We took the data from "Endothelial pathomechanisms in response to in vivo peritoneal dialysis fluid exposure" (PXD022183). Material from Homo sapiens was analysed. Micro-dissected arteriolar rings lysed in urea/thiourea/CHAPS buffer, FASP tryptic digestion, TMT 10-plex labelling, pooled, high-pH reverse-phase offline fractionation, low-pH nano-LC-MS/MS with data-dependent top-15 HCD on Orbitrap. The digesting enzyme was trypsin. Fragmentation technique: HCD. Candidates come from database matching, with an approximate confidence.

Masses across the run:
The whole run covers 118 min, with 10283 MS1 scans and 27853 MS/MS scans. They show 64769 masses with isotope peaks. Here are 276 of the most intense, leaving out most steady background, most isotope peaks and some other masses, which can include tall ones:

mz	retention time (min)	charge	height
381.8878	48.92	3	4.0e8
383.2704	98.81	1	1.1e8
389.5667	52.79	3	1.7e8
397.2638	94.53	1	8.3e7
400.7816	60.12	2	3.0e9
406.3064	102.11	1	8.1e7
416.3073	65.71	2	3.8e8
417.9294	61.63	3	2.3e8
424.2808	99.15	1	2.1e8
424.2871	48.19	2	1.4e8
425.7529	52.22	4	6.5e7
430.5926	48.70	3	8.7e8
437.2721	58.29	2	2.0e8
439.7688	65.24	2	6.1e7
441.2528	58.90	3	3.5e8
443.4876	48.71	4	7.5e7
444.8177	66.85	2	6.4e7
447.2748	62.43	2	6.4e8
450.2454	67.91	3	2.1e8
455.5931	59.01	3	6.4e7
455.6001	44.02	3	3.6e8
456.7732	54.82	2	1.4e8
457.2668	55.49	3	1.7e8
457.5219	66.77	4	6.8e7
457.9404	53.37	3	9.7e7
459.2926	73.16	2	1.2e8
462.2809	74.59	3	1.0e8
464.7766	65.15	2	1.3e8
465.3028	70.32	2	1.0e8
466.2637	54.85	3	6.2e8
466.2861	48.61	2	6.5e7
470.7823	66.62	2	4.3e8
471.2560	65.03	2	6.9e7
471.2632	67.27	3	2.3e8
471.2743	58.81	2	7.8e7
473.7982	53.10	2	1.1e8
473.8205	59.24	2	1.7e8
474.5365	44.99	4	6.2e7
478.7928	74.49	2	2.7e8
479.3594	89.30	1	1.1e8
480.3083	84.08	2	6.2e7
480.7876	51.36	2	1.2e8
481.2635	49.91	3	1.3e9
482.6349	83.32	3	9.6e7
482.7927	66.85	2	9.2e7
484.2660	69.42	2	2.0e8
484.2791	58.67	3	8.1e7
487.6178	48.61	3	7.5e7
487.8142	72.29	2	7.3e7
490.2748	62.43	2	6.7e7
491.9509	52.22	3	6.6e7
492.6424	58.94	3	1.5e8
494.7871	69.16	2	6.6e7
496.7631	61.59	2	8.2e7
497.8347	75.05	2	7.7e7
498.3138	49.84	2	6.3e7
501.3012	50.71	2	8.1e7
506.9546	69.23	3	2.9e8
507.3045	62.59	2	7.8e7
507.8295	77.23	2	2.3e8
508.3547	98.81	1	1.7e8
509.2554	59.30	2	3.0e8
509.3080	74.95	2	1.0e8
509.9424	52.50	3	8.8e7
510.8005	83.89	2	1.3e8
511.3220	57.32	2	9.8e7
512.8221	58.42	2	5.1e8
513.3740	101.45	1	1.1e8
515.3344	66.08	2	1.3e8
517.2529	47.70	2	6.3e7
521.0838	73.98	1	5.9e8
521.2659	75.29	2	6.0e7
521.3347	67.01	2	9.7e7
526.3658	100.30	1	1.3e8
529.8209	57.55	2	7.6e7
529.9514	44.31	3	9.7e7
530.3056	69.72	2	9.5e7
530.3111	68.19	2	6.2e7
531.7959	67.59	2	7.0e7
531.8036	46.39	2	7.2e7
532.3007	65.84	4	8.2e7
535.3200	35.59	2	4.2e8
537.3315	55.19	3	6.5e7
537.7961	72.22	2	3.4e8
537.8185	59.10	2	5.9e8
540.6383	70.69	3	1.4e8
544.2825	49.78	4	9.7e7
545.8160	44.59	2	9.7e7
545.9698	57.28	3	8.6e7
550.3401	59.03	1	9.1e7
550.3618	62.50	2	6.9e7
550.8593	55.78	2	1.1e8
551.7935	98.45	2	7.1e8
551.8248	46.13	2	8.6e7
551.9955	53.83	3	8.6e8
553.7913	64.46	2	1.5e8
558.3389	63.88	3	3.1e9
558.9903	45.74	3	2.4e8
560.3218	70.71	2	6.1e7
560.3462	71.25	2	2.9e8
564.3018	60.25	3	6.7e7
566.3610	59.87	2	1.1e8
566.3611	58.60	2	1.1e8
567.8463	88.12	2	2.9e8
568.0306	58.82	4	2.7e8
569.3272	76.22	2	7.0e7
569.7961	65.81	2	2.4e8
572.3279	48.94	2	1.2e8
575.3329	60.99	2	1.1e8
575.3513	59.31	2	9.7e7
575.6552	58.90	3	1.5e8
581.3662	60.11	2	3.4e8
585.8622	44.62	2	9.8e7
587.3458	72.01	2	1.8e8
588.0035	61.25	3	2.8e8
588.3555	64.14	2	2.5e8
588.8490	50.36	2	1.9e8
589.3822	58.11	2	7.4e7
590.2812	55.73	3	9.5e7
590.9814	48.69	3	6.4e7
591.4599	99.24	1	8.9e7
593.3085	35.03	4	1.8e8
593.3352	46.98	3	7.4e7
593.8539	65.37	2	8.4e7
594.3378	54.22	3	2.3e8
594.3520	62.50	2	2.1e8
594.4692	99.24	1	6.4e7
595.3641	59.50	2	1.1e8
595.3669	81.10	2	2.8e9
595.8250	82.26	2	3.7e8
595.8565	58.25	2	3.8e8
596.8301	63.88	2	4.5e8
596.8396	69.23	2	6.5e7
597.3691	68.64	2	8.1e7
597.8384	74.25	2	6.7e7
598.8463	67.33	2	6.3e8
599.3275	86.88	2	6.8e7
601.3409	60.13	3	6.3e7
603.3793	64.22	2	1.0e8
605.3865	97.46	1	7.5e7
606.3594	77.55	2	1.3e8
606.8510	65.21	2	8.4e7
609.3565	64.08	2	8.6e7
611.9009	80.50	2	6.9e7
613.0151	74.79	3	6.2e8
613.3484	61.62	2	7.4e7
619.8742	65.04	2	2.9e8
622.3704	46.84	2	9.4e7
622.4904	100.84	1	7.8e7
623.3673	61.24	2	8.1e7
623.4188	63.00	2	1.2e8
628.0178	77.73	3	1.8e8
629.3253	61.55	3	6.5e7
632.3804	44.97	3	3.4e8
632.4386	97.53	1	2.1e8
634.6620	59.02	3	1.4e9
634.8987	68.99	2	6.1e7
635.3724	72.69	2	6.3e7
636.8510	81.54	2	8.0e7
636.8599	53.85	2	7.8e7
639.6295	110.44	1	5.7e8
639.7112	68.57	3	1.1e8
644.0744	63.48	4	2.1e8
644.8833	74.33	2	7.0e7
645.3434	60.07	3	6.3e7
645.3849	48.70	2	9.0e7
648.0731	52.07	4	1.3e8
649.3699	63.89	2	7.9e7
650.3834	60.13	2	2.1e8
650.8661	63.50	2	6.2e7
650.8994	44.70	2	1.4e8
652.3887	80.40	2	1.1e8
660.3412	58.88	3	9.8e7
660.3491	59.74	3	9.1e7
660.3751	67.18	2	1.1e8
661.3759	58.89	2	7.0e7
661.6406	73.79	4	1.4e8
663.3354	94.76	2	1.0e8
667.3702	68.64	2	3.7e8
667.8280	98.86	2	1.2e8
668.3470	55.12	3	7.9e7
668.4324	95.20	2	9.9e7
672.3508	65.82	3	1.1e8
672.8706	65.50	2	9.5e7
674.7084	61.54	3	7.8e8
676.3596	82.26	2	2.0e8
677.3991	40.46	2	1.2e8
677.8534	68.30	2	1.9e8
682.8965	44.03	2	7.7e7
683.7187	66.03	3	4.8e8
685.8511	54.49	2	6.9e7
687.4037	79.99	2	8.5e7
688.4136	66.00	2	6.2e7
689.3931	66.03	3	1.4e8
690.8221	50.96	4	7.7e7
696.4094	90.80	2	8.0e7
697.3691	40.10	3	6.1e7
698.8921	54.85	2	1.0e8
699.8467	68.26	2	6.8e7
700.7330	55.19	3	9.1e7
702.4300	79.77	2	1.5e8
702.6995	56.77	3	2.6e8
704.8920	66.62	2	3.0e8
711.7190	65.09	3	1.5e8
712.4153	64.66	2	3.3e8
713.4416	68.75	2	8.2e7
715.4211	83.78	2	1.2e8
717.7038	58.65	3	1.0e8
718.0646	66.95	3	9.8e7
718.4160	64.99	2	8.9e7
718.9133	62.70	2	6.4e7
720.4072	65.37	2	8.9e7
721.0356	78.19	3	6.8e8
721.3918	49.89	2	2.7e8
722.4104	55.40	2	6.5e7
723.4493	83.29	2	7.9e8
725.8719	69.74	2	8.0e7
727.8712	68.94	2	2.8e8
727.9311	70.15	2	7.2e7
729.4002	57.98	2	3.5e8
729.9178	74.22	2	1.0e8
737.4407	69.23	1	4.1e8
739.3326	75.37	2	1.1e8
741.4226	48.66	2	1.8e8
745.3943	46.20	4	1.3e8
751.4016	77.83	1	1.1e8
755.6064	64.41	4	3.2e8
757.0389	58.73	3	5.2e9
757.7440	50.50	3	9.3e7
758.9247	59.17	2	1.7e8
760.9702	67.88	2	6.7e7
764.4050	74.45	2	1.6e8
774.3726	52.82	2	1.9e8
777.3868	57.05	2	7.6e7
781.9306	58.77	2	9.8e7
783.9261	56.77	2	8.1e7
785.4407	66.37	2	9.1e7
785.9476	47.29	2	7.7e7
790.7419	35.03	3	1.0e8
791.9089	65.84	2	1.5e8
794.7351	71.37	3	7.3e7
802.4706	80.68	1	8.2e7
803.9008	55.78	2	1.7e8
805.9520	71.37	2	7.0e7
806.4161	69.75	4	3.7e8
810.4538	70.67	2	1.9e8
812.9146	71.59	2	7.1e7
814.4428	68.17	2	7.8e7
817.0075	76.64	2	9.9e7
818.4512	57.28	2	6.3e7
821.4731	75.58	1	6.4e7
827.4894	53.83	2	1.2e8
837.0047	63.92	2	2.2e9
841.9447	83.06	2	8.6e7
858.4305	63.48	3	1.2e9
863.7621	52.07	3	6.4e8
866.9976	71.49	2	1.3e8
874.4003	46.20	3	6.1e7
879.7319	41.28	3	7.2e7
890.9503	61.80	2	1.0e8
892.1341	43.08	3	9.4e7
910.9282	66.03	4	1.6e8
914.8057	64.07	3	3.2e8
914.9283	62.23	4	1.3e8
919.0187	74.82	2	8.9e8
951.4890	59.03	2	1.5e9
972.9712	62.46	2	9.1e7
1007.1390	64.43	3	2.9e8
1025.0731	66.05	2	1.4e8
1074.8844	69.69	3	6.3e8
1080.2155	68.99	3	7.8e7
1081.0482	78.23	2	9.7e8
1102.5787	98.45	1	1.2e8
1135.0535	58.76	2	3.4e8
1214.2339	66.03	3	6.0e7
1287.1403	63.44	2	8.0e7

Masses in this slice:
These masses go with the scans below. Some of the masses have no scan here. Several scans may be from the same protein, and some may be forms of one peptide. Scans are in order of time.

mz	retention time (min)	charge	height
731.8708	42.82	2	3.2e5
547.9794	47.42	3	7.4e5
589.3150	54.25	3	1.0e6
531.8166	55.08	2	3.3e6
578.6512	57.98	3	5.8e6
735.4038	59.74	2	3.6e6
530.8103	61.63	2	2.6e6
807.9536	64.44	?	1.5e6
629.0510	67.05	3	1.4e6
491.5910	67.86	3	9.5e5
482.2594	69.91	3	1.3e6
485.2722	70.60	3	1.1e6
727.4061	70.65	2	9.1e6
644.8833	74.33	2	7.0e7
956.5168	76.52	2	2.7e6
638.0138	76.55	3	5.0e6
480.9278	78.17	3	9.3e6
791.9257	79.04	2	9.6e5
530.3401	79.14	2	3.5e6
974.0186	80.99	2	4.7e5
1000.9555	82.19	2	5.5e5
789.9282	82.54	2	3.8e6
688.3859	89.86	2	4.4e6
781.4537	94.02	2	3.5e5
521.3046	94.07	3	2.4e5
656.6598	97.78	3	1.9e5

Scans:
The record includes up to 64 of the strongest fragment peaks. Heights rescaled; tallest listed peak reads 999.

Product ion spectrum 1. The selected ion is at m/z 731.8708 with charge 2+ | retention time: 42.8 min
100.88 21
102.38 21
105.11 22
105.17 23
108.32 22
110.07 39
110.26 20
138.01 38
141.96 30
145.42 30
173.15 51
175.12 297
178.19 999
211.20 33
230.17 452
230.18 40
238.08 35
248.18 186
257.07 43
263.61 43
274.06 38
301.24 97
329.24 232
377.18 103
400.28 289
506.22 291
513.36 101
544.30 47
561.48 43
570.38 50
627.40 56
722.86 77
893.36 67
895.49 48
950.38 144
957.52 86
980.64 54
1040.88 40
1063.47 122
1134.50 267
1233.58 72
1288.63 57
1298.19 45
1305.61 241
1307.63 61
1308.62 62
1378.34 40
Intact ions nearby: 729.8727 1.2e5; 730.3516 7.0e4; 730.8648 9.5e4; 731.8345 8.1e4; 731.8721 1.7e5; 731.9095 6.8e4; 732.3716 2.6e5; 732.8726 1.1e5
Identified fragments: 175.12 y1; 377.18 y3; 506.22 y4; 893.36 y8; 950.38 y9; 1063.47 y10; 1134.50 y11; 329.24 b1; 400.28 b2; 513.36 b3; 570.38 b4; 627.40 b5; 957.52 b8; 1288.63 b11; 301.24 a1; 722.86 precursor-H2O(2+); 230.17 tag ion
Hits: {"(tmt)-VAIGGQSDESDR": "near certain"}
From: Aldehyde dehydrogenase family 3 member B1 (ALDH3B1, P43353)

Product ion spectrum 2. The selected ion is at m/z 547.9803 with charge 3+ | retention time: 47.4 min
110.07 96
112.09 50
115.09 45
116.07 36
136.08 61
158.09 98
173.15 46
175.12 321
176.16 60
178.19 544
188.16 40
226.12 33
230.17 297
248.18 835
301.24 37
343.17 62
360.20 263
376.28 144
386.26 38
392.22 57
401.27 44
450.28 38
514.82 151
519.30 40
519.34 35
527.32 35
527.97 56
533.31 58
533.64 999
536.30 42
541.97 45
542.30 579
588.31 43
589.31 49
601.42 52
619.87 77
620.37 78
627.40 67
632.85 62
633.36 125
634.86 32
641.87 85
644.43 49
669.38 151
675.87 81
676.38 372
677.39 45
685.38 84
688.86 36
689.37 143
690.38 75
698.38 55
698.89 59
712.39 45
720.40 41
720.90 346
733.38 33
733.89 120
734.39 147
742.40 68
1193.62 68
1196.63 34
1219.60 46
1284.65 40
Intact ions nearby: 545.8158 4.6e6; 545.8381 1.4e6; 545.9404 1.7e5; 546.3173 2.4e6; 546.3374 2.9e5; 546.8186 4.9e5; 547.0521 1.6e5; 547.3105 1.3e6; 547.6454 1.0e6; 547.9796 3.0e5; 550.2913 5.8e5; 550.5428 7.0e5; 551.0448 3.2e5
Identified fragments: no assignments
Hits: no peptide assigned

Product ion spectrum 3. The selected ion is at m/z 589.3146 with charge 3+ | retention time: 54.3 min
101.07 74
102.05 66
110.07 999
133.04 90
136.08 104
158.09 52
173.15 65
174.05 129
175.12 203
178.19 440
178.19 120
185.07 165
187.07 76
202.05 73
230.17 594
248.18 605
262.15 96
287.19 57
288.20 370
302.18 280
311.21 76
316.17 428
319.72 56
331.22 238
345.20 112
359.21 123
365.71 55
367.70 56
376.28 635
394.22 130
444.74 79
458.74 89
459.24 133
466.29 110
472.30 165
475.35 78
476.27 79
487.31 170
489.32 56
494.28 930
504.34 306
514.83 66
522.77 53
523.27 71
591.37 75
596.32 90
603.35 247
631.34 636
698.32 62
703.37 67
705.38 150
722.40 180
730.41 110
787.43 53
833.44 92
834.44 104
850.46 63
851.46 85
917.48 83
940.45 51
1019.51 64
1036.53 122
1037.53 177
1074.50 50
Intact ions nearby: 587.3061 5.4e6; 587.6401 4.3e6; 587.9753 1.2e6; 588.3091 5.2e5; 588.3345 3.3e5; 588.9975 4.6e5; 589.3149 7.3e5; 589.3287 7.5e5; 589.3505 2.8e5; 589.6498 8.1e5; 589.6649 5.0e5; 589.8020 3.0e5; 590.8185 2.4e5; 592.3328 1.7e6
Identified fragments: 376.28 y1; 504.34 y2; 722.40 y3; 850.46 y4; 1036.53 y6; 331.22 b1; 494.28 b2; 631.34 b3; 316.17 b3(2+); 730.41 b4; 365.71 b4(2+); 787.43 b5; 394.22 b5(2+); 458.74 b6(2+); 522.77 b7(2+); 487.31 y2-NH3; 705.38 y3-NH3; 833.44 y4-NH3; 1019.51 y6-NH3; 476.27 b2-H2O; 466.29 a2; 603.35 a3; 187.07 internal GE; 101.07 imm Q; 102.05 imm E; 110.07 imm H; 136.08 imm Y; 230.17 tag ion
Hits: {"(tmt)-TYHVGEQW(diox)QK(tmt)": "very likely"}
From: Fibronectin (FN1, P02751)

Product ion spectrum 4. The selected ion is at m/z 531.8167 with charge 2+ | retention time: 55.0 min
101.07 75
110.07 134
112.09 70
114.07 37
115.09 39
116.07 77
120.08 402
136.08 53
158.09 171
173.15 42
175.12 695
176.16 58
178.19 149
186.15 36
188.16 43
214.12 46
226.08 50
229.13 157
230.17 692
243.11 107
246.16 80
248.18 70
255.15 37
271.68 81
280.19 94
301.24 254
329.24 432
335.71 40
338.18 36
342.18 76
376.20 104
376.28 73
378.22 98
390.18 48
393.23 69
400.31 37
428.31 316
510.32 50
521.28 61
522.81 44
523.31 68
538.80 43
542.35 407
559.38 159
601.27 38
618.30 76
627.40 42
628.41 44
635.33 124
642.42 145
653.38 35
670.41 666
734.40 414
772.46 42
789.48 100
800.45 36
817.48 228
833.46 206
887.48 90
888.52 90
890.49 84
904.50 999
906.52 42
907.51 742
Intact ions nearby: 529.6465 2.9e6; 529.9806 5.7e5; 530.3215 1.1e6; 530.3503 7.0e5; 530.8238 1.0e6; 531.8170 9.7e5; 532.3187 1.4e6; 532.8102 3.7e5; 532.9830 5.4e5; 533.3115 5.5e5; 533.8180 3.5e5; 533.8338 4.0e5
Identified fragments: 175.12 y1; 246.16 y2; 393.23 y3; 521.28 y4; 635.33 y5; 734.40 y6; 329.24 b1; 428.31 b2; 542.35 b3; 670.41 b4; 817.48 b5; 888.52 b6; 158.09 y1-NH3; 229.13 y2-NH3; 376.20 y3-NH3; 618.30 y5-NH3; 653.38 b4-NH3; 800.45 b5-NH3; 301.24 a1; 400.31 a2; 642.42 a4; 789.48 a5; 522.81 precursor-H2O(2+); 523.31 precursor-NH3(2+); 214.12 internal VN; 243.11 internal NQ; 342.18 internal VNQ; 390.18 internal NQF; 101.07 imm Q; 112.09 imm R-NH3; 120.08 imm F; 230.17 tag ion
Hits: {"(tmt)-VVNQFAR": "near certain"}
From: Mitochondrial intermediate peptidase (MIPEP, Q99797)

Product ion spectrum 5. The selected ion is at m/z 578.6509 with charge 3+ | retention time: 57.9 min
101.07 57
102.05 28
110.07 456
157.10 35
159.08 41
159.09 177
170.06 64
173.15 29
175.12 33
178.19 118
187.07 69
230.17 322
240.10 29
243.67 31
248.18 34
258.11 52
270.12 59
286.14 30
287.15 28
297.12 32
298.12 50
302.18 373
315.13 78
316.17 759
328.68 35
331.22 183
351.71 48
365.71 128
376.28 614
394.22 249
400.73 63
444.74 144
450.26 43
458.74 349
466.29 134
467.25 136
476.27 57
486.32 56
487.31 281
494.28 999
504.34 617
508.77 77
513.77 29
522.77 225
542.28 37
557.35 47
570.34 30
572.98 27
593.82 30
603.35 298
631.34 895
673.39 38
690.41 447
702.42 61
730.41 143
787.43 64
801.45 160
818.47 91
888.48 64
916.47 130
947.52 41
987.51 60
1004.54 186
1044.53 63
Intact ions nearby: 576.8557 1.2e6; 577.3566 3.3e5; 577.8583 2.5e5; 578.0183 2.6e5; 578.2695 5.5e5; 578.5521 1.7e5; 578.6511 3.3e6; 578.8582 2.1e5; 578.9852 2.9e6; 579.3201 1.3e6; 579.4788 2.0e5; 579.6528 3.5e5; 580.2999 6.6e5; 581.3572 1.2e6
Against scan 3, the neutral mass is about 31.99 Da lighter. The peaks in common include scan 3's b4, b4(2+), b5, b5(2+), b6(2+), b7(2+), y1 and y2. Shifted by that mass: scan 3's y3 to 690.41, y4 to 818.47, y6 to 1004.54.
Identified fragments: 376.28 y1; 504.34 y2; 690.41 y3; 818.47 y4; 947.52 y5; 1004.54 y6; 331.22 b1; 494.28 b2; 631.34 b3; 316.17 b3(2+); 730.41 b4; 365.71 b4(2+); 787.43 b5; 394.22 b5(2+); 916.47 b6; 458.74 b6(2+); 1044.53 b7; 522.77 b7(2+); 486.32 y2-H2O; 487.31 y2-NH3; 673.39 y3-NH3; 801.45 y4-NH3; 987.51 y6-NH3; 476.27 b2-H2O; 513.77 b7-H2O(2+); 466.29 a2; 603.35 a3; 702.42 a4; 888.48 a6; 572.98 precursor-NH3(3+); 157.10 internal VG; 159.08 internal GE-CO; 187.07 internal GE; 240.10 internal EQ-H2O; 258.11 internal EQ; 286.14 internal VGE; 297.12 internal GEQ-H2O; 315.13 internal GEQ; 101.07 imm Q; 102.05 imm E; 110.07 imm H; 159.09 imm W; 230.17 tag ion
Hits: {"(tmt)-TYHVGEQWQK(tmt)": "near certain"}
From: Fibronectin (FN1, P02751)

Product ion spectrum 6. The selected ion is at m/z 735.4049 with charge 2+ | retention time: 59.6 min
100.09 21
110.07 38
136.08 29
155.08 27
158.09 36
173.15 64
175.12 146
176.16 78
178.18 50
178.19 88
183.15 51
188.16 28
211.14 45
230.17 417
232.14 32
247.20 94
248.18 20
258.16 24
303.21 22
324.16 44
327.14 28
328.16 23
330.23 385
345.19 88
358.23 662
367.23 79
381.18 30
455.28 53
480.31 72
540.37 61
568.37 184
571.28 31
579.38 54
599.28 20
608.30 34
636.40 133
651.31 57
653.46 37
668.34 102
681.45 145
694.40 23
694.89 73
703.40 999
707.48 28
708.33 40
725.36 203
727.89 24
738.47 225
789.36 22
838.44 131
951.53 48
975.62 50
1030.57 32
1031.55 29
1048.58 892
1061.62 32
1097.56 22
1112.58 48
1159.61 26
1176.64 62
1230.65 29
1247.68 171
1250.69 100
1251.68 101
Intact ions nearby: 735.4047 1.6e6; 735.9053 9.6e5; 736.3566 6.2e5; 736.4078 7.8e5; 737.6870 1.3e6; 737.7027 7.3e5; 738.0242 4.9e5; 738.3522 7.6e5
Identified fragments: 175.12 y1; 789.36 y7; 1112.58 y10; 358.23 b1; 455.28 b2; 568.37 b3; 681.45 b4; 738.47 b5; 1061.62 b8; 158.09 y1-NH3; 258.16 y2-CH4SO; 345.19 y3-CH4SO; 571.28 y5-CH4SO; 668.34 y6-CH4SO; 725.36 y7-CH4SO; 838.44 y8-CH4SO; 951.53 y9-CH4SO; 1048.58 y10-CH4SO; 330.23 a1; 540.37 a3; 653.46 a4; 703.40 precursor-CH4SO(2+); 324.16 internal PPE; 381.18 internal GPPE; 230.17 tag ion
Hits: {"(tmt)-QPLLGPPESM(ox)R": "near certain"}
From: Eukaryotic translation initiation factor 3 subunit C (EIF3C, Q99613) (or a close relative)

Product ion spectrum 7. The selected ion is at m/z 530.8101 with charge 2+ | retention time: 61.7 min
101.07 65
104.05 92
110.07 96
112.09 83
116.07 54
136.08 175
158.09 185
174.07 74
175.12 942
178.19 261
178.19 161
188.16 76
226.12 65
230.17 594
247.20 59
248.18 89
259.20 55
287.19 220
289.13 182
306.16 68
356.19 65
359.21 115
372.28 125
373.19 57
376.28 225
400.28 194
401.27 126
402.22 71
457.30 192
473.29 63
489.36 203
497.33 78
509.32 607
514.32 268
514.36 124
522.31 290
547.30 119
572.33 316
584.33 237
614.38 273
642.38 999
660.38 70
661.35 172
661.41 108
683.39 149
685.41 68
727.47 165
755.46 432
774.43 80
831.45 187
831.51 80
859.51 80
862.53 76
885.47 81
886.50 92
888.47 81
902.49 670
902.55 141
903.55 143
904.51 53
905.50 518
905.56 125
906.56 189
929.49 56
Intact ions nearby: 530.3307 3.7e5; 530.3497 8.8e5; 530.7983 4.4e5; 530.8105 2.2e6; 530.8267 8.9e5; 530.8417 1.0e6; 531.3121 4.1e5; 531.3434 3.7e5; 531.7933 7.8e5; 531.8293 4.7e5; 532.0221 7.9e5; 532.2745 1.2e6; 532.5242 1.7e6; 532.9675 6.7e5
Identified fragments: 175.12 y1; 306.16 y2; 547.30 y4; 661.35 y6; 774.43 y7; 287.19 b1; 400.28 b2; 457.30 b3; 514.32 b4; 642.38 b5; 755.46 b6; 886.50 b7; 158.09 y1-NH3; 289.13 y2-NH3; 402.22 y3-NH3; 259.20 a1; 372.28 a2; 614.38 a5; 727.47 a6; 356.19 internal LGGQ; 101.07 imm Q; 104.05 imm M; 112.09 imm R-NH3; 230.17 tag ion
Hits: {"(tmt)-GLGGQLMR": "near certain"}
From: Tubulin-specific chaperone D (TBCD, Q9BTW9)

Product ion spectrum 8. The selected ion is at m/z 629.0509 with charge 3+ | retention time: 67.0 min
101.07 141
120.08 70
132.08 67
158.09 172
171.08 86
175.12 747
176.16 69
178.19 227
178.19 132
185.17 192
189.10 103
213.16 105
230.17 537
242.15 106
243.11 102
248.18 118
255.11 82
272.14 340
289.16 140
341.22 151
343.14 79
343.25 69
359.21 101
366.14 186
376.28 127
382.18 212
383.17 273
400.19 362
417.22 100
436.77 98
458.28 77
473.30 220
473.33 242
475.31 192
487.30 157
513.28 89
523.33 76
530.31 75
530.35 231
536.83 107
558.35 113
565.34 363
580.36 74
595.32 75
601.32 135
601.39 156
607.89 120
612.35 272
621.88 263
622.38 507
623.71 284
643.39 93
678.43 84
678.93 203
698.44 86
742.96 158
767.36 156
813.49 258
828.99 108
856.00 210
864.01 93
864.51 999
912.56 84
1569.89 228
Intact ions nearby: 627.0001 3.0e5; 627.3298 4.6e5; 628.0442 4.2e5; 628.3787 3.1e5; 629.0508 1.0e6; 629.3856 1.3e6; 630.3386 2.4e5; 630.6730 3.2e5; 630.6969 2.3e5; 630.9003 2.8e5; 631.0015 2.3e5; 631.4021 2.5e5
Identified fragments: 175.12 y1; 289.16 y2; 530.31 y4; 643.39 y5; 813.49 y7; 912.56 y8; 436.77 b4(2+); 487.30 b5(2+); 536.83 b6(2+); 565.34 b7(2+); 621.88 b8(2+); 678.43 b9(2+); 158.09 y1-NH3; 272.14 y2-NH3; 513.28 y4-NH3; 612.35 y11-H2O(2+); 101.07 imm Q; 230.17 tag ion
Hits: {"(tmt)-GK(tmt)NNTVGLIQLNR": "very likely"}
From: Enoyl-CoA hydratase, mitochondrial (ECHS1, P30084)

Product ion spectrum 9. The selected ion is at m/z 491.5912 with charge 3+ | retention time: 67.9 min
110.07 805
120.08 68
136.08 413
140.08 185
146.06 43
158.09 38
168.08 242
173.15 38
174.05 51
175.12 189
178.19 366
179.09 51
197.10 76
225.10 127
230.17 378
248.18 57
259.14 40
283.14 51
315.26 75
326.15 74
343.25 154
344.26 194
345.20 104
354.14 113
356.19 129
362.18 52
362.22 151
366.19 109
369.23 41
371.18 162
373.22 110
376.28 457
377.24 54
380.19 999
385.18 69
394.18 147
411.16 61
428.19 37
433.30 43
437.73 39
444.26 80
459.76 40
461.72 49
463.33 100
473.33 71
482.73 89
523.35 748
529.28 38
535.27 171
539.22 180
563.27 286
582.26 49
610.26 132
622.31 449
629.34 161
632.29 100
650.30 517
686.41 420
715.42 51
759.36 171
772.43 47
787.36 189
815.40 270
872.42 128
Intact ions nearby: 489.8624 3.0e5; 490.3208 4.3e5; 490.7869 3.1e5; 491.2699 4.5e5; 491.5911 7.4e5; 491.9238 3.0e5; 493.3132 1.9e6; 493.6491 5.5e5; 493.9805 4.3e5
Identified fragments: 376.28 y1; 523.35 y2; 686.41 y3; 345.20 b1; 563.27 b2; 650.30 b3; 787.36 b4; 394.18 b4(2+); 632.29 b3-H2O; 385.18 b4-H2O(2+); 535.27 a2; 622.31 a3; 759.36 a4; 197.10 internal SH-CO; 225.10 internal SH; 110.07 imm H; 120.08 imm F; 136.08 imm Y; 230.17 tag ion
Hits: {"(tmt)-DW(diox)SHYFK(tmt)": "very likely"}
From: Keratin, type I cytoskeletal 18 (KRT18, P05783) (or a close relative)

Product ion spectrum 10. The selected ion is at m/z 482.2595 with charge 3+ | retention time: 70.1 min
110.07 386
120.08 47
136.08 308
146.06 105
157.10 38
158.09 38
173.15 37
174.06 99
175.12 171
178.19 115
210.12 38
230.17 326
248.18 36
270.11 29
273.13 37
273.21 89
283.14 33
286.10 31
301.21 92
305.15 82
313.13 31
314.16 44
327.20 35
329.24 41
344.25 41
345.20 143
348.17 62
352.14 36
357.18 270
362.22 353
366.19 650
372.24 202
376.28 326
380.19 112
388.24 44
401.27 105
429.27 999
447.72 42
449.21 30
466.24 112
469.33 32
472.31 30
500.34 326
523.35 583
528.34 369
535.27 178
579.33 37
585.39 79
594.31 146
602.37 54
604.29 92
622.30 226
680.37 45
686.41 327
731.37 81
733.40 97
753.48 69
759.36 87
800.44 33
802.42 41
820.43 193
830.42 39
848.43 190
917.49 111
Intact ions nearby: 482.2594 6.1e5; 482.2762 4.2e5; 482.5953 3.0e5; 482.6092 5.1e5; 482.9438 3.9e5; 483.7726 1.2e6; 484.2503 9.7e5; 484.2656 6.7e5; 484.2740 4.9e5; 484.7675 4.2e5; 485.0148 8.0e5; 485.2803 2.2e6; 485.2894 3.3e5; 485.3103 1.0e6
Relative to scan 9, this peptide measures about 28.00 Da lighter. The peaks in common include scan 9's b1, y1, y2 and y3. Shifted by that mass, divided by the ion's charge: that scan's b2 to 535.27, b3 to 622.30, b4 to 759.36, b4(2+) to 380.19.
Identified fragments: 376.28 y1; 523.35 y2; 686.41 y3; 345.20 b1; 535.27 b2; 622.30 b3; 759.36 b4; 380.19 b4(2+); 604.29 b3-H2O; 594.31 a3; 731.37 a4; 110.07 imm H; 120.08 imm F; 136.08 imm Y; 230.17 tag ion
Hits: {"(tmt)-DW(kyn)SHYFK(tmt)": "very likely"}
From: Keratin, type I cytoskeletal 18 (KRT18, P05783) (or a close relative)

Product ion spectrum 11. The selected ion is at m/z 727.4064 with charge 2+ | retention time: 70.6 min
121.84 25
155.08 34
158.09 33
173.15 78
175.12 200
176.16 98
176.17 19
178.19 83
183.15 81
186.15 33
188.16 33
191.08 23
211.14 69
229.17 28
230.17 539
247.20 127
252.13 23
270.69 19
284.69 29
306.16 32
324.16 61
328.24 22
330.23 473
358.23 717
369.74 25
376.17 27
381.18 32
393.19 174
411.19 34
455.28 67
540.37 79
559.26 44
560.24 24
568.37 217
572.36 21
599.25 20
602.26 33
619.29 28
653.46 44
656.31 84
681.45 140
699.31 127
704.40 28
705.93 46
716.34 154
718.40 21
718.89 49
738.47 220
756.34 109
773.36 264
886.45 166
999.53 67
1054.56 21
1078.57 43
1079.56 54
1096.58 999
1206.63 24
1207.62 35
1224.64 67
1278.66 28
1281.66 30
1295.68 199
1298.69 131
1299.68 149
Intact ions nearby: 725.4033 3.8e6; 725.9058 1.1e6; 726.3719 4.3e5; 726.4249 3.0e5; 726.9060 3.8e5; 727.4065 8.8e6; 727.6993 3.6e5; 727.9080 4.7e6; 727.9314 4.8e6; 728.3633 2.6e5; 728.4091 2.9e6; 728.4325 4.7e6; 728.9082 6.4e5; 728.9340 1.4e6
Relative to scan 6, the neutral mass is about 16.00 Da lighter. Recurring here: scan 6's b1, b2, b3, b4, b5 and y1. Shifted by that mass: that scan's y7 to 773.36, y10 to 1096.58.
Identified fragments: 175.12 y1; 306.16 y2; 393.19 y3; 619.29 y5; 716.34 y6; 773.36 y7; 886.45 y8; 999.53 y9; 1096.58 y10; 358.23 b1; 455.28 b2; 568.37 b3; 681.45 b4; 738.47 b5; 158.09 y1-NH3; 376.17 y3-NH3; 602.26 y5-NH3; 699.31 y6-NH3; 756.34 y7-NH3; 1078.57 y10-H2O; 1079.56 y10-NH3; 330.23 a1; 540.37 a3; 653.46 a4; 718.40 precursor-H2O(2+); 718.89 precursor-NH3(2+); 155.08 internal GP; 183.15 internal PL-CO; 211.14 internal PL; 252.13 internal GPP; 324.16 internal PPE; 381.18 internal GPPE; 411.19 internal PPES; 230.17 tag ion
Hits: {"(tmt)-QPLLGPPESMR": "near certain"}
From: Eukaryotic translation initiation factor 3 subunit C (EIF3C, Q99613) (or a close relative)

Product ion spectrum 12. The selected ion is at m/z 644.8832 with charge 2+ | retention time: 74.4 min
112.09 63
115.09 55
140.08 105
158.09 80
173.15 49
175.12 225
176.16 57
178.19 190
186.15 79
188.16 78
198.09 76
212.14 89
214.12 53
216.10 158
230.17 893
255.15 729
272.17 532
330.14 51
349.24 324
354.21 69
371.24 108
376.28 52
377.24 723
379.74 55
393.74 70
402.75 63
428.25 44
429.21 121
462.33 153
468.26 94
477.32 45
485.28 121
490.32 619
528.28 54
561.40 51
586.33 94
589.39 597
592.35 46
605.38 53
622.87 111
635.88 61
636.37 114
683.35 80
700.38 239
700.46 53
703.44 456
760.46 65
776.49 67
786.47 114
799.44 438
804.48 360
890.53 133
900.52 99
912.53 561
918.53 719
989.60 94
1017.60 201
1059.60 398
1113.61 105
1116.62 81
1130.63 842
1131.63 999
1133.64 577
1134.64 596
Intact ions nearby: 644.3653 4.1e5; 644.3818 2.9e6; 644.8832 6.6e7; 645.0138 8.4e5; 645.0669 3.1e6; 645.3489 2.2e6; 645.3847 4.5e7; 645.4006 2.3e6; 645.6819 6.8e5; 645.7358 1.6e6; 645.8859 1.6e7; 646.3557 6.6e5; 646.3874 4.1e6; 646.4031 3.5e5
Identified fragments: 175.12 y1; 272.17 y2; 371.24 y3; 485.28 y4; 586.33 y5; 700.38 y6; 799.44 y7; 912.53 y8; 377.24 b1; 490.32 b2; 589.39 b3; 703.44 b4; 804.48 b5; 918.53 b6; 1017.60 b7; 158.09 y1-NH3; 255.15 y2-NH3; 354.21 y3-NH3; 468.26 y4-NH3; 683.35 y6-NH3; 786.47 b5-H2O; 900.52 b6-H2O; 349.24 a1; 462.33 a2; 561.40 a3; 776.49 a5; 890.53 a6; 989.60 a7; 635.88 precursor-H2O(2+); 636.37 precursor-NH3(2+); 198.09 internal NT-H2O; 214.12 internal VN; 216.10 internal NT; 330.14 internal NTN; 428.25 internal IVNT; 429.21 internal VNTN; 112.09 imm R-NH3; 230.17 tag ion
Hits: {"(tmt)-FIVNTNVPR": "near certain"}
From: Macrophage migration inhibitory factor (MIF, P14174)

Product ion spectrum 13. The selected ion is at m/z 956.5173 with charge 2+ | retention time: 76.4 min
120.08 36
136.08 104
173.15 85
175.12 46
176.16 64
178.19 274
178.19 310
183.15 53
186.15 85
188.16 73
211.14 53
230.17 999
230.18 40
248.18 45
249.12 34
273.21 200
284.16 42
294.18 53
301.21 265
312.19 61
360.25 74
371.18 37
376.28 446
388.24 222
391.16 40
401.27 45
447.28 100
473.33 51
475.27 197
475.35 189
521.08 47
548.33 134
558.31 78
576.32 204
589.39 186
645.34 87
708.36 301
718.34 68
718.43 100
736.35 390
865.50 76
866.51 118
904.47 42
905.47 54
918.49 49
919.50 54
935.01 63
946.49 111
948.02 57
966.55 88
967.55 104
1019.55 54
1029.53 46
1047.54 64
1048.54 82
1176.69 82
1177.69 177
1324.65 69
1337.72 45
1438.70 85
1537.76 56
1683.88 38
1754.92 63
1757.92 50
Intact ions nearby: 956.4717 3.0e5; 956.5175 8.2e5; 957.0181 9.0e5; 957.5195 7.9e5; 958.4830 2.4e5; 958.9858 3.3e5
Identified fragments: 376.28 y1; 475.35 y2; 589.39 y3; 718.43 y4; 865.50 y5; 966.55 y6; 1176.69 y8; 301.21 b1; 388.24 b2; 475.27 b3; 576.32 b4; 736.35 b5; 946.49 b7; 1047.54 b8; 558.31 b4-H2O; 718.34 b5-H2O; 1029.53 b8-H2O; 273.21 a1; 360.25 a2; 447.28 a3; 548.33 a4; 708.36 a5; 918.49 a7; 183.15 internal PL-CO; 211.14 internal PL; 249.12 internal TF; 294.18 internal PLT-H2O; 312.19 internal PLT; 371.18 internal C(cam)PL; 391.16 internal FEN; 120.08 imm F; 230.17 tag ion; 919.50 a7 M+1; 967.55 y6 M+1; 1048.54 b8 M+1
Hits: {"(tmt)-ASSTC(cam)PLTFENVK(tmt)": "near certain"}
From: Short/branched chain specific acyl-CoA dehydrogenase, mitochondrial (ACADSB, P45954)

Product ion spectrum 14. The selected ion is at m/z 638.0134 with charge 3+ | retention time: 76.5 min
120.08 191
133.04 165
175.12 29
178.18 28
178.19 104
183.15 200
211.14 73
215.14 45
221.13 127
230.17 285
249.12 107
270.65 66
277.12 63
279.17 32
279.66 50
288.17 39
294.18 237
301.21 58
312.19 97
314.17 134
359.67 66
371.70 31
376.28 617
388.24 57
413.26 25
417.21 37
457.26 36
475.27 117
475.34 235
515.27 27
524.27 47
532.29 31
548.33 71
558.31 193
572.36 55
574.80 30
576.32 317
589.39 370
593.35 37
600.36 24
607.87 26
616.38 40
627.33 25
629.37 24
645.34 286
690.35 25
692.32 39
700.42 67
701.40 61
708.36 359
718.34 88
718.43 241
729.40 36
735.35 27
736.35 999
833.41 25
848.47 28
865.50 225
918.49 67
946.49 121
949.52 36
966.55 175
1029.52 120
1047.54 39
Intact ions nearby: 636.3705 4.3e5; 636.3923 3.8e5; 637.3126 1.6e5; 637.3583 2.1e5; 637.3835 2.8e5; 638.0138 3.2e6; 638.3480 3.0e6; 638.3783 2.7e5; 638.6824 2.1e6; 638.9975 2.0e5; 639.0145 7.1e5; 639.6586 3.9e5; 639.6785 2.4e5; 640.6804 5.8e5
Same neutral mass as scan 13, in a different charge state and at about the same time. Recurring here: that scan's b7, b8, y1, y2, y3, y4, y5 and y6.
Identified fragments: 376.28 y1; 475.34 y2; 589.39 y3; 718.43 y4; 865.50 y5; 966.55 y6; 301.21 b1; 388.24 b2; 475.27 b3; 576.32 b4; 736.35 b5; 833.41 b6; 946.49 b7; 1047.54 b8; 572.36 y3-NH3; 700.42 y4-H2O; 701.40 y4-NH3; 848.47 y5-NH3; 949.52 y6-NH3; 457.26 b3-H2O; 558.31 b4-H2O; 718.34 b5-H2O; 1029.52 b8-H2O; 548.33 a4; 708.36 a5; 918.49 a7; 183.15 internal PL-CO; 211.14 internal PL; 215.14 internal LT; 221.13 internal TF-CO; 249.12 internal TF; 277.12 internal FE; 294.18 internal PLT-H2O; 312.19 internal PLT; 120.08 imm F; 133.04 imm C(cam); 230.17 tag ion
Hits: {"(tmt)-ASSTC(cam)PLTFENVK(tmt)": "near certain"}
From: Short/branched chain specific acyl-CoA dehydrogenase, mitochondrial (ACADSB, P45954)

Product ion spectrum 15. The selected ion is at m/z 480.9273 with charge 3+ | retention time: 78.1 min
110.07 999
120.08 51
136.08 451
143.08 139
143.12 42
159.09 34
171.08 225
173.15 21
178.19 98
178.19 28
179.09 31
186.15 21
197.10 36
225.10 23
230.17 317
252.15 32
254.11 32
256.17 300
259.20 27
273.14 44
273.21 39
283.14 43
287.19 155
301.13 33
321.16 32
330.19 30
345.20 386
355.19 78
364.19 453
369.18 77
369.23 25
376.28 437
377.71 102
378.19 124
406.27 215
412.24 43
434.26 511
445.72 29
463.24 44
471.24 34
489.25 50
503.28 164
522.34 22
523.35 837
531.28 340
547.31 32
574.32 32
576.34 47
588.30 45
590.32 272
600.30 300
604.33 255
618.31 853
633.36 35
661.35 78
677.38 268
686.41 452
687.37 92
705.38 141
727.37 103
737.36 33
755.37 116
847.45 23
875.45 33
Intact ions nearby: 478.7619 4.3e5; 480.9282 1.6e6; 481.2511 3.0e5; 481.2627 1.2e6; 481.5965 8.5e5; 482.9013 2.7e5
Compared with scan 10, the neutral mass is about 4.00 Da lighter. Shared peaks include scan 10's b1, y1, y2 and y3. Shifted by that mass, divided by the ion's charge: scan 10's b2 to 531.28, b3 to 618.31, b4 to 755.37, b4(2+) to 378.19.
Identified fragments: 376.28 y1; 523.35 y2; 686.41 y3; 412.24 y4(2+); 345.20 b1; 531.28 b2; 618.31 b3; 755.37 b4; 378.19 b4(2+); 600.30 b3-H2O; 737.36 b4-H2O; 369.18 b4-H2O(2+); 503.28 a2; 590.32 a3; 727.37 a4; 197.10 internal SH-CO; 225.10 internal SH; 273.14 internal HY-CO; 301.13 internal HY; 110.07 imm H; 120.08 imm F; 136.08 imm Y; 159.09 imm W; 230.17 tag ion
Hits: {"(tmt)-DWSHYFK(tmt)": "near certain"}
From: Keratin, type I cytoskeletal 18 (KRT18, P05783) (or a close relative)

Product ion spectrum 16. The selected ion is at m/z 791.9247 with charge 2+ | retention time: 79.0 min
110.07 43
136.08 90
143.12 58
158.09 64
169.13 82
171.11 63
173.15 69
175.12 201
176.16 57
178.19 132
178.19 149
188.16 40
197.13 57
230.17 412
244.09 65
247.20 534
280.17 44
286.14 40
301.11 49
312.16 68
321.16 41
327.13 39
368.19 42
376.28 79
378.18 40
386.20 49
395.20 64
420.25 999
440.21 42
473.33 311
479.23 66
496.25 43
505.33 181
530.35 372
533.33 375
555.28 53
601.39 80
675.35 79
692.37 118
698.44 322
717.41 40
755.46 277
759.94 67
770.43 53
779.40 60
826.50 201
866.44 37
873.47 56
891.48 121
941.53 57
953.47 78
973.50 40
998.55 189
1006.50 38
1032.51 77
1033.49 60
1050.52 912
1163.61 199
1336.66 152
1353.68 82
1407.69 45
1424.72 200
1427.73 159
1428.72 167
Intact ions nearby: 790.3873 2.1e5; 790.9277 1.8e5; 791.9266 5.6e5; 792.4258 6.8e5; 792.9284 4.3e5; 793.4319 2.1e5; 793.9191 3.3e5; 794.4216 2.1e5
Identified fragments: 175.12 y1; 395.20 y3; 496.25 y4; 692.37 y6; 779.40 y7; 866.44 y8; 953.47 y9; 1050.52 y10; 1163.61 y11; 420.25 b1; 533.33 b2; 717.41 b4; 891.48 b6; 158.09 y1-NH3; 321.16 y2-NH3; 378.18 y3-NH3; 479.23 y4-NH3; 675.35 y6-NH3; 1032.51 y10-H2O; 1033.49 y10-NH3; 873.47 b6-H2O; 505.33 a2; 169.13 internal PV-CO; 197.13 internal PV; 555.28 internal PSSSPV; 136.08 imm Y; 230.17 tag ion
Hits: {"(tmt)-W(kyn)LPSSSPVTGYR": "very likely"}
From: Fibronectin (FN1, P02751)

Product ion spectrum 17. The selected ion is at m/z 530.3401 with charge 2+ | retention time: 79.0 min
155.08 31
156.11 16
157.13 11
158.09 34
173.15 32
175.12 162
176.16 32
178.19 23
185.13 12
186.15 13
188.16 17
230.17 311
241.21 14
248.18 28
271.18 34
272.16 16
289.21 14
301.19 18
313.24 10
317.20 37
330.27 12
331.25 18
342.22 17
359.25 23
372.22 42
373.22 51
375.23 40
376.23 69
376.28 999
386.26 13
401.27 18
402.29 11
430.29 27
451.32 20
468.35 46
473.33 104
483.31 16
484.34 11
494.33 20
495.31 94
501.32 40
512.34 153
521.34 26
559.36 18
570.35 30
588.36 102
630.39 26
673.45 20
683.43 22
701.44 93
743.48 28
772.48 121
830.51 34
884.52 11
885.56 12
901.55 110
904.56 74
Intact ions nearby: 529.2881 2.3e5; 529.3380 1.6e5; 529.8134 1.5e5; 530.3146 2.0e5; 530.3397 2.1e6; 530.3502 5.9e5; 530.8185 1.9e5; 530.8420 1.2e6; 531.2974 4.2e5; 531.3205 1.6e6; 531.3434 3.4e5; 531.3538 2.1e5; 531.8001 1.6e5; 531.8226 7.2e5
Identified fragments: 175.12 y1; 559.36 y5; 630.39 y6; 743.48 y7; 317.20 b1; 430.29 b2; 501.32 b3; 588.36 b4; 701.44 b5; 772.48 b6; 885.56 b7; 158.09 y1-NH3; 271.18 y2-NH3; 342.22 y3-NH3; 483.31 b3-H2O; 570.35 b4-H2O; 683.43 b5-H2O; 289.21 a1; 402.29 a2; 473.33 a3; 673.45 a5; 521.34 precursor-H2O(2+); 272.16 internal LAS; 230.17 tag ion
Hits: {"(tmt)-SLASLALR": "near certain"}
From: Acyl-coenzyme A thioesterase MBLAC2 (MBLAC2, Q68D91)

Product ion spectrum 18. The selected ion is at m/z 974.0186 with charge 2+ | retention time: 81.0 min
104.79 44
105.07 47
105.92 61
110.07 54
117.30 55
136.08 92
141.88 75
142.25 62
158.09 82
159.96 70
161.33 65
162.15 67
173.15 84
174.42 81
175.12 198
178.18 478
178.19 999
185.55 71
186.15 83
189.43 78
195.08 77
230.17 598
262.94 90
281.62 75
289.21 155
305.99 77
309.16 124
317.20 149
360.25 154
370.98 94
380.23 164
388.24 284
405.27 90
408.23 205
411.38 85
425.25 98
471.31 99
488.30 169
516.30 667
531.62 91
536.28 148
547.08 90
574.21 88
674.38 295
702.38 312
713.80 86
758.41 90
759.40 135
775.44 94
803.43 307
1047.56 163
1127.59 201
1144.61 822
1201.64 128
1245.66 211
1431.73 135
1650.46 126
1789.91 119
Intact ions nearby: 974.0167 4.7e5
Identified fragments: 175.12 y1; 1047.56 y9; 1144.61 y10; 1245.66 y11; 1431.73 y12; 317.20 b1; 388.24 b2; 516.30 b3; 702.38 b4; 803.43 b5; 158.09 y1-NH3; 1127.59 y10-NH3; 289.21 a1; 360.25 a2; 488.30 a3; 674.38 a4; 775.44 a5; 309.16 internal PPN; 408.23 internal PPNV; 536.28 internal PPNVQ; 136.08 imm Y; 230.17 tag ion
Hits: {"(tmt)-SAQWTPPNVQLTGYR": "near certain"}
From: Fibronectin (FN1, P02751)

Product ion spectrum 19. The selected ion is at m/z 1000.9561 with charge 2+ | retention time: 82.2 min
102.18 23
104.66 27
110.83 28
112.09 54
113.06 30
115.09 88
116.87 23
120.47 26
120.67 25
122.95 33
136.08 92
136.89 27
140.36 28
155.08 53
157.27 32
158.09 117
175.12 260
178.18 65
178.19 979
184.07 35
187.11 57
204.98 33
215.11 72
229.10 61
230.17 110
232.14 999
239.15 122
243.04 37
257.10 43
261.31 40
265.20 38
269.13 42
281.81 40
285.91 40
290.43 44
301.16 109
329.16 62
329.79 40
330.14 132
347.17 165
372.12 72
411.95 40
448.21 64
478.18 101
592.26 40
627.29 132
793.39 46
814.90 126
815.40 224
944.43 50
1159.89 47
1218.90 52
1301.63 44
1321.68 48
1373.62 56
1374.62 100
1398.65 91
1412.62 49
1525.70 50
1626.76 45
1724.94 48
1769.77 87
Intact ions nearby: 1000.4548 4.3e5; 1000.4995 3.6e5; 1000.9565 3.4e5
Identified fragments: no assignments
Hits: no peptide assigned

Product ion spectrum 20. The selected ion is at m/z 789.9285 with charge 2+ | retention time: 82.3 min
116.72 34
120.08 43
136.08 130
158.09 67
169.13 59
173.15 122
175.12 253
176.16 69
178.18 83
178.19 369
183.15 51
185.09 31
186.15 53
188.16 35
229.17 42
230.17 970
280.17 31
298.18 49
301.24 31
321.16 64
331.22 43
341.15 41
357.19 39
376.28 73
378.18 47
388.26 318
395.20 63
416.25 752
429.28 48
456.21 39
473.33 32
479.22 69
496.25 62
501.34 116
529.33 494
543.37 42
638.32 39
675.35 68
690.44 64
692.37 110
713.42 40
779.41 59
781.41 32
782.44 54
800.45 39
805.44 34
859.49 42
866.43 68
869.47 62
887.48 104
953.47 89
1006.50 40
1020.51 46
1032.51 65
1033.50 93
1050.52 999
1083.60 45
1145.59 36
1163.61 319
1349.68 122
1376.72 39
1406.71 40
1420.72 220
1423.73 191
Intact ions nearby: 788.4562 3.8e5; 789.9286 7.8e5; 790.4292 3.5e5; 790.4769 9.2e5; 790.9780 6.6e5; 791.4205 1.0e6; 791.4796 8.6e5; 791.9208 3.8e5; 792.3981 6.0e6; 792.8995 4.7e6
Compared with scan 16, this peptide measures about 3.99 Da lighter. The peaks in common include that scan's y3, y4, y6, y7, y8, y9, y10 and y11. Shifted by that mass: scan 16's b1 to 416.25, b2 to 529.33, b4 to 713.42, b6 to 887.48.
Identified fragments: 175.12 y1; 395.20 y3; 496.25 y4; 692.37 y6; 779.41 y7; 866.43 y8; 953.47 y9; 1050.52 y10; 1163.61 y11; 416.25 b1; 529.33 b2; 713.42 b4; 800.45 b5; 887.48 b6; 1083.60 b8; 158.09 y1-NH3; 321.16 y2-NH3; 378.18 y3-NH3; 479.22 y4-NH3; 675.35 y6-NH3; 1032.51 y10-H2O; 1033.50 y10-NH3; 1145.59 y11-H2O; 782.44 b5-H2O; 869.47 b6-H2O; 388.26 a1; 501.34 a2; 859.49 a6; 781.41 precursor-NH3(2+); 185.09 internal PS; 280.17 internal LPS-H2O; 298.18 internal LPS; 456.21 internal PSSSP; 136.08 imm Y; 230.17 tag ion
Hits: {"(tmt)-WLPSSSPVTGYR": "near certain"}
From: Fibronectin (FN1, P02751)

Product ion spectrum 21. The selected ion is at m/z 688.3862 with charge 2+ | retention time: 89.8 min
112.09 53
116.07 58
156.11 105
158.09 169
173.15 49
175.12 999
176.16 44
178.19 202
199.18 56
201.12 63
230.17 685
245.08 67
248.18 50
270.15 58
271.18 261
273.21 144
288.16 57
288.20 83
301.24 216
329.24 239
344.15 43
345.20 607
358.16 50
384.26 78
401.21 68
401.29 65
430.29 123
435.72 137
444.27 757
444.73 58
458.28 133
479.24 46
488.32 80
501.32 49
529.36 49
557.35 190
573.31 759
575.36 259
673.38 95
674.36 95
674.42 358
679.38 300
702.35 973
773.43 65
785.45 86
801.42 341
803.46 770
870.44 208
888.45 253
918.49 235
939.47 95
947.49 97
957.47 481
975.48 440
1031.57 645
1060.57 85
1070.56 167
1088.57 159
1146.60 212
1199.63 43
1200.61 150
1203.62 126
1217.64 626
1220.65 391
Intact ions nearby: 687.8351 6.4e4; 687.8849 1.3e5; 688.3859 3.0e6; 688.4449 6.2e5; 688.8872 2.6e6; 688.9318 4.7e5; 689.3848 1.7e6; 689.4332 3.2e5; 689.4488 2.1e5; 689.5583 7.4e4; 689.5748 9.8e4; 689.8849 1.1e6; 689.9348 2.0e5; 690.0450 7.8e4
Identified fragments: 175.12 y1; 288.20 y2; 401.29 y3; 488.32 y4; 575.36 y5; 674.42 y6; 803.46 y7; 918.49 y8; 1031.57 y9; 345.20 b1; 458.28 b2; 573.31 b3; 702.35 b4; 801.42 b5; 888.45 b6; 975.48 b7; 1088.57 b8; 158.09 y1-NH3; 271.18 y2-NH3; 384.26 y3-NH3; 785.45 y7-H2O; 870.44 b6-H2O; 957.47 b7-H2O; 1070.56 b8-H2O; 430.29 a2; 674.36 a4; 773.43 a5; 947.49 a7; 1060.57 a8; 679.38 precursor-H2O(2+); 201.12 internal SL; 245.08 internal DE; 270.15 internal SSL-H2O; 288.16 internal SSL; 344.15 internal DEV; 358.16 internal IDE; 112.09 imm R-NH3; 230.17 tag ion
Hits: {"(tmt)-DIDEVSSLLR": "near certain"}
From: T-complex protein 1 subunit theta (CCT8, P50990)

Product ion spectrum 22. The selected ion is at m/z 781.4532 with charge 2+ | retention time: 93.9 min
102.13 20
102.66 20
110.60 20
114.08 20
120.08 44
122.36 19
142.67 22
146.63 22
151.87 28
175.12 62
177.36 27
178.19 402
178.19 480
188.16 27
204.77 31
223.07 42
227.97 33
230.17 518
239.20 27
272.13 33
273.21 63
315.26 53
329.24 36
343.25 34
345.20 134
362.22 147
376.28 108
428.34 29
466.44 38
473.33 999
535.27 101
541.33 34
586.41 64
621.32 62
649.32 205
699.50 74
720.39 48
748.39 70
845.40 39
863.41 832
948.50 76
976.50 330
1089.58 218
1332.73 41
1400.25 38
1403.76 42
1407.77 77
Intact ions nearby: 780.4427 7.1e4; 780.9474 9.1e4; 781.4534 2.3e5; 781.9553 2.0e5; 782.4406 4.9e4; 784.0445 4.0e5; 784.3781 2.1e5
Identified fragments: 376.28 y1; 473.33 y2; 586.41 y3; 699.50 y4; 345.20 b1; 535.27 b2; 649.32 b3; 748.39 b4; 863.41 b5; 976.50 b6; 1089.58 b7; 845.40 b5-H2O; 621.32 a3; 720.39 a4; 948.50 a6; 230.17 tag ion
Hits: {"(tmt)-DW(kyn)NVDLIPK(tmt)": "very likely"}
From: Rab GDP dissociation inhibitor beta (GDI2, P50395) (or a close relative)

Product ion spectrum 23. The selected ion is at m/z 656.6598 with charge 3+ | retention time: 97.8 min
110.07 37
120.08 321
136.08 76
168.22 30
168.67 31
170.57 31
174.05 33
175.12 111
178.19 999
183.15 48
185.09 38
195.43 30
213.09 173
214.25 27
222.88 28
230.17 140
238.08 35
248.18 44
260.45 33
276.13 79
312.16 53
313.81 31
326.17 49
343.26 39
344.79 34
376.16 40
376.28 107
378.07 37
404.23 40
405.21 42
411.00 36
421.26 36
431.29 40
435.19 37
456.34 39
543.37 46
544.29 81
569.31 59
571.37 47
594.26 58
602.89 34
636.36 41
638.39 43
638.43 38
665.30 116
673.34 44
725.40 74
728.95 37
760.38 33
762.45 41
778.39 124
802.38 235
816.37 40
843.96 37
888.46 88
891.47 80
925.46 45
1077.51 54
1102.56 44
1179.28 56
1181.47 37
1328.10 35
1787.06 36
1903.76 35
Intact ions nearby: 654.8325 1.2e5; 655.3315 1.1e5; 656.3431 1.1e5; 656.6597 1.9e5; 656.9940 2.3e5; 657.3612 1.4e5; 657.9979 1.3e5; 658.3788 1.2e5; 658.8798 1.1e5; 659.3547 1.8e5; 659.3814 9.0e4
Identified fragments: 175.12 y1; 594.26 y4; 665.30 y5; 778.39 y6; 891.47 y7; 544.29 b3; 673.34 b4; 802.38 b5; 1077.51 b7; 376.16 y2-NH3; 760.38 y6-H2O; 120.08 imm F; 230.17 tag ion
Hits: {"(tmt)-QADEEFQILANSW(diox)R": "very likely"}
From: Dolichyl-diphosphooligosaccharide--protein glycosyltransferase subunit MAGT1 (MAGT1, Q9H0U3)

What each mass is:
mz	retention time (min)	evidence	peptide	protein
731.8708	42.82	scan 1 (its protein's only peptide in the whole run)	(tmt)-VAIGGQSDESDR	ALDH3B1 (rests on one peptide)
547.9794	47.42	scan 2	unlabelled	-
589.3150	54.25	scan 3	(tmt)-TYHVGEQW(diox)QK(tmt)	FN1
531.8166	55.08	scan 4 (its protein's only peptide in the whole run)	(tmt)-VVNQFAR	MIPEP (rests on one peptide)
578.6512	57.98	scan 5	(tmt)-TYHVGEQWQK(tmt)	FN1
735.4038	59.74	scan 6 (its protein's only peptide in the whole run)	(tmt)-QPLLGPPESM(ox)R	EIF3C (or a close relative) (rests on one peptide)
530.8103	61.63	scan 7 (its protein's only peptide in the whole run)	(tmt)-GLGGQLMR	TBCD (rests on one peptide)
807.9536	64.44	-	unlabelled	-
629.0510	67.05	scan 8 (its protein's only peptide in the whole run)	(tmt)-GK(tmt)NNTVGLIQLNR	ECHS1 (rests on one peptide)
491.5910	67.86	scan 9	(tmt)-DW(diox)SHYFK(tmt)	KRT18 (or a close relative)
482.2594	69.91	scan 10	(tmt)-DW(kyn)SHYFK(tmt)	KRT18 (or a close relative)
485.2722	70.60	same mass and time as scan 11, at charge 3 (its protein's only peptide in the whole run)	(tmt)-QPLLGPPESMR	EIF3C (or a close relative) (rests on one peptide)
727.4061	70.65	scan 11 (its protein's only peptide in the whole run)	(tmt)-QPLLGPPESMR	EIF3C (or a close relative) (rests on one peptide)
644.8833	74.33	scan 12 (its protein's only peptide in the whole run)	(tmt)-FIVNTNVPR	MIF (rests on one peptide)
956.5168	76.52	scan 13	(tmt)-ASSTC(cam)PLTFENVK(tmt)	ACADSB
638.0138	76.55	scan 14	(tmt)-ASSTC(cam)PLTFENVK(tmt)	ACADSB
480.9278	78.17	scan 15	(tmt)-DWSHYFK(tmt)	KRT18 (or a close relative)
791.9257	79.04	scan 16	(tmt)-W(kyn)LPSSSPVTGYR	FN1
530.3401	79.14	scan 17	(tmt)-SLASLALR	MBLAC2
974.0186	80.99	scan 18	(tmt)-SAQWTPPNVQLTGYR	FN1
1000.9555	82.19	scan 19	unlabelled	-
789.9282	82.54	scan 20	(tmt)-WLPSSSPVTGYR	FN1
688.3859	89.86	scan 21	(tmt)-DIDEVSSLLR	CCT8
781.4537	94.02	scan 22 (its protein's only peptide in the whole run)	(tmt)-DW(kyn)NVDLIPK(tmt)	GDI2 (or a close relative) (rests on one peptide)
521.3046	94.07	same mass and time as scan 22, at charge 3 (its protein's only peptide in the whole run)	(tmt)-DW(kyn)NVDLIPK(tmt)	GDI2 (or a close relative) (rests on one peptide)
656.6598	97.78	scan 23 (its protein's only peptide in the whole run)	(tmt)-QADEEFQILANSW(diox)R	MAGT1 (rests on one peptide)

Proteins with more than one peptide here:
- Scans 3, 5, 16, 18 and 20: 3 peptides of Fibronectin (FN1, P02751). These scans cover residues 1653-1664, 1830-1844 and 2392-2401 of its 2477 residues.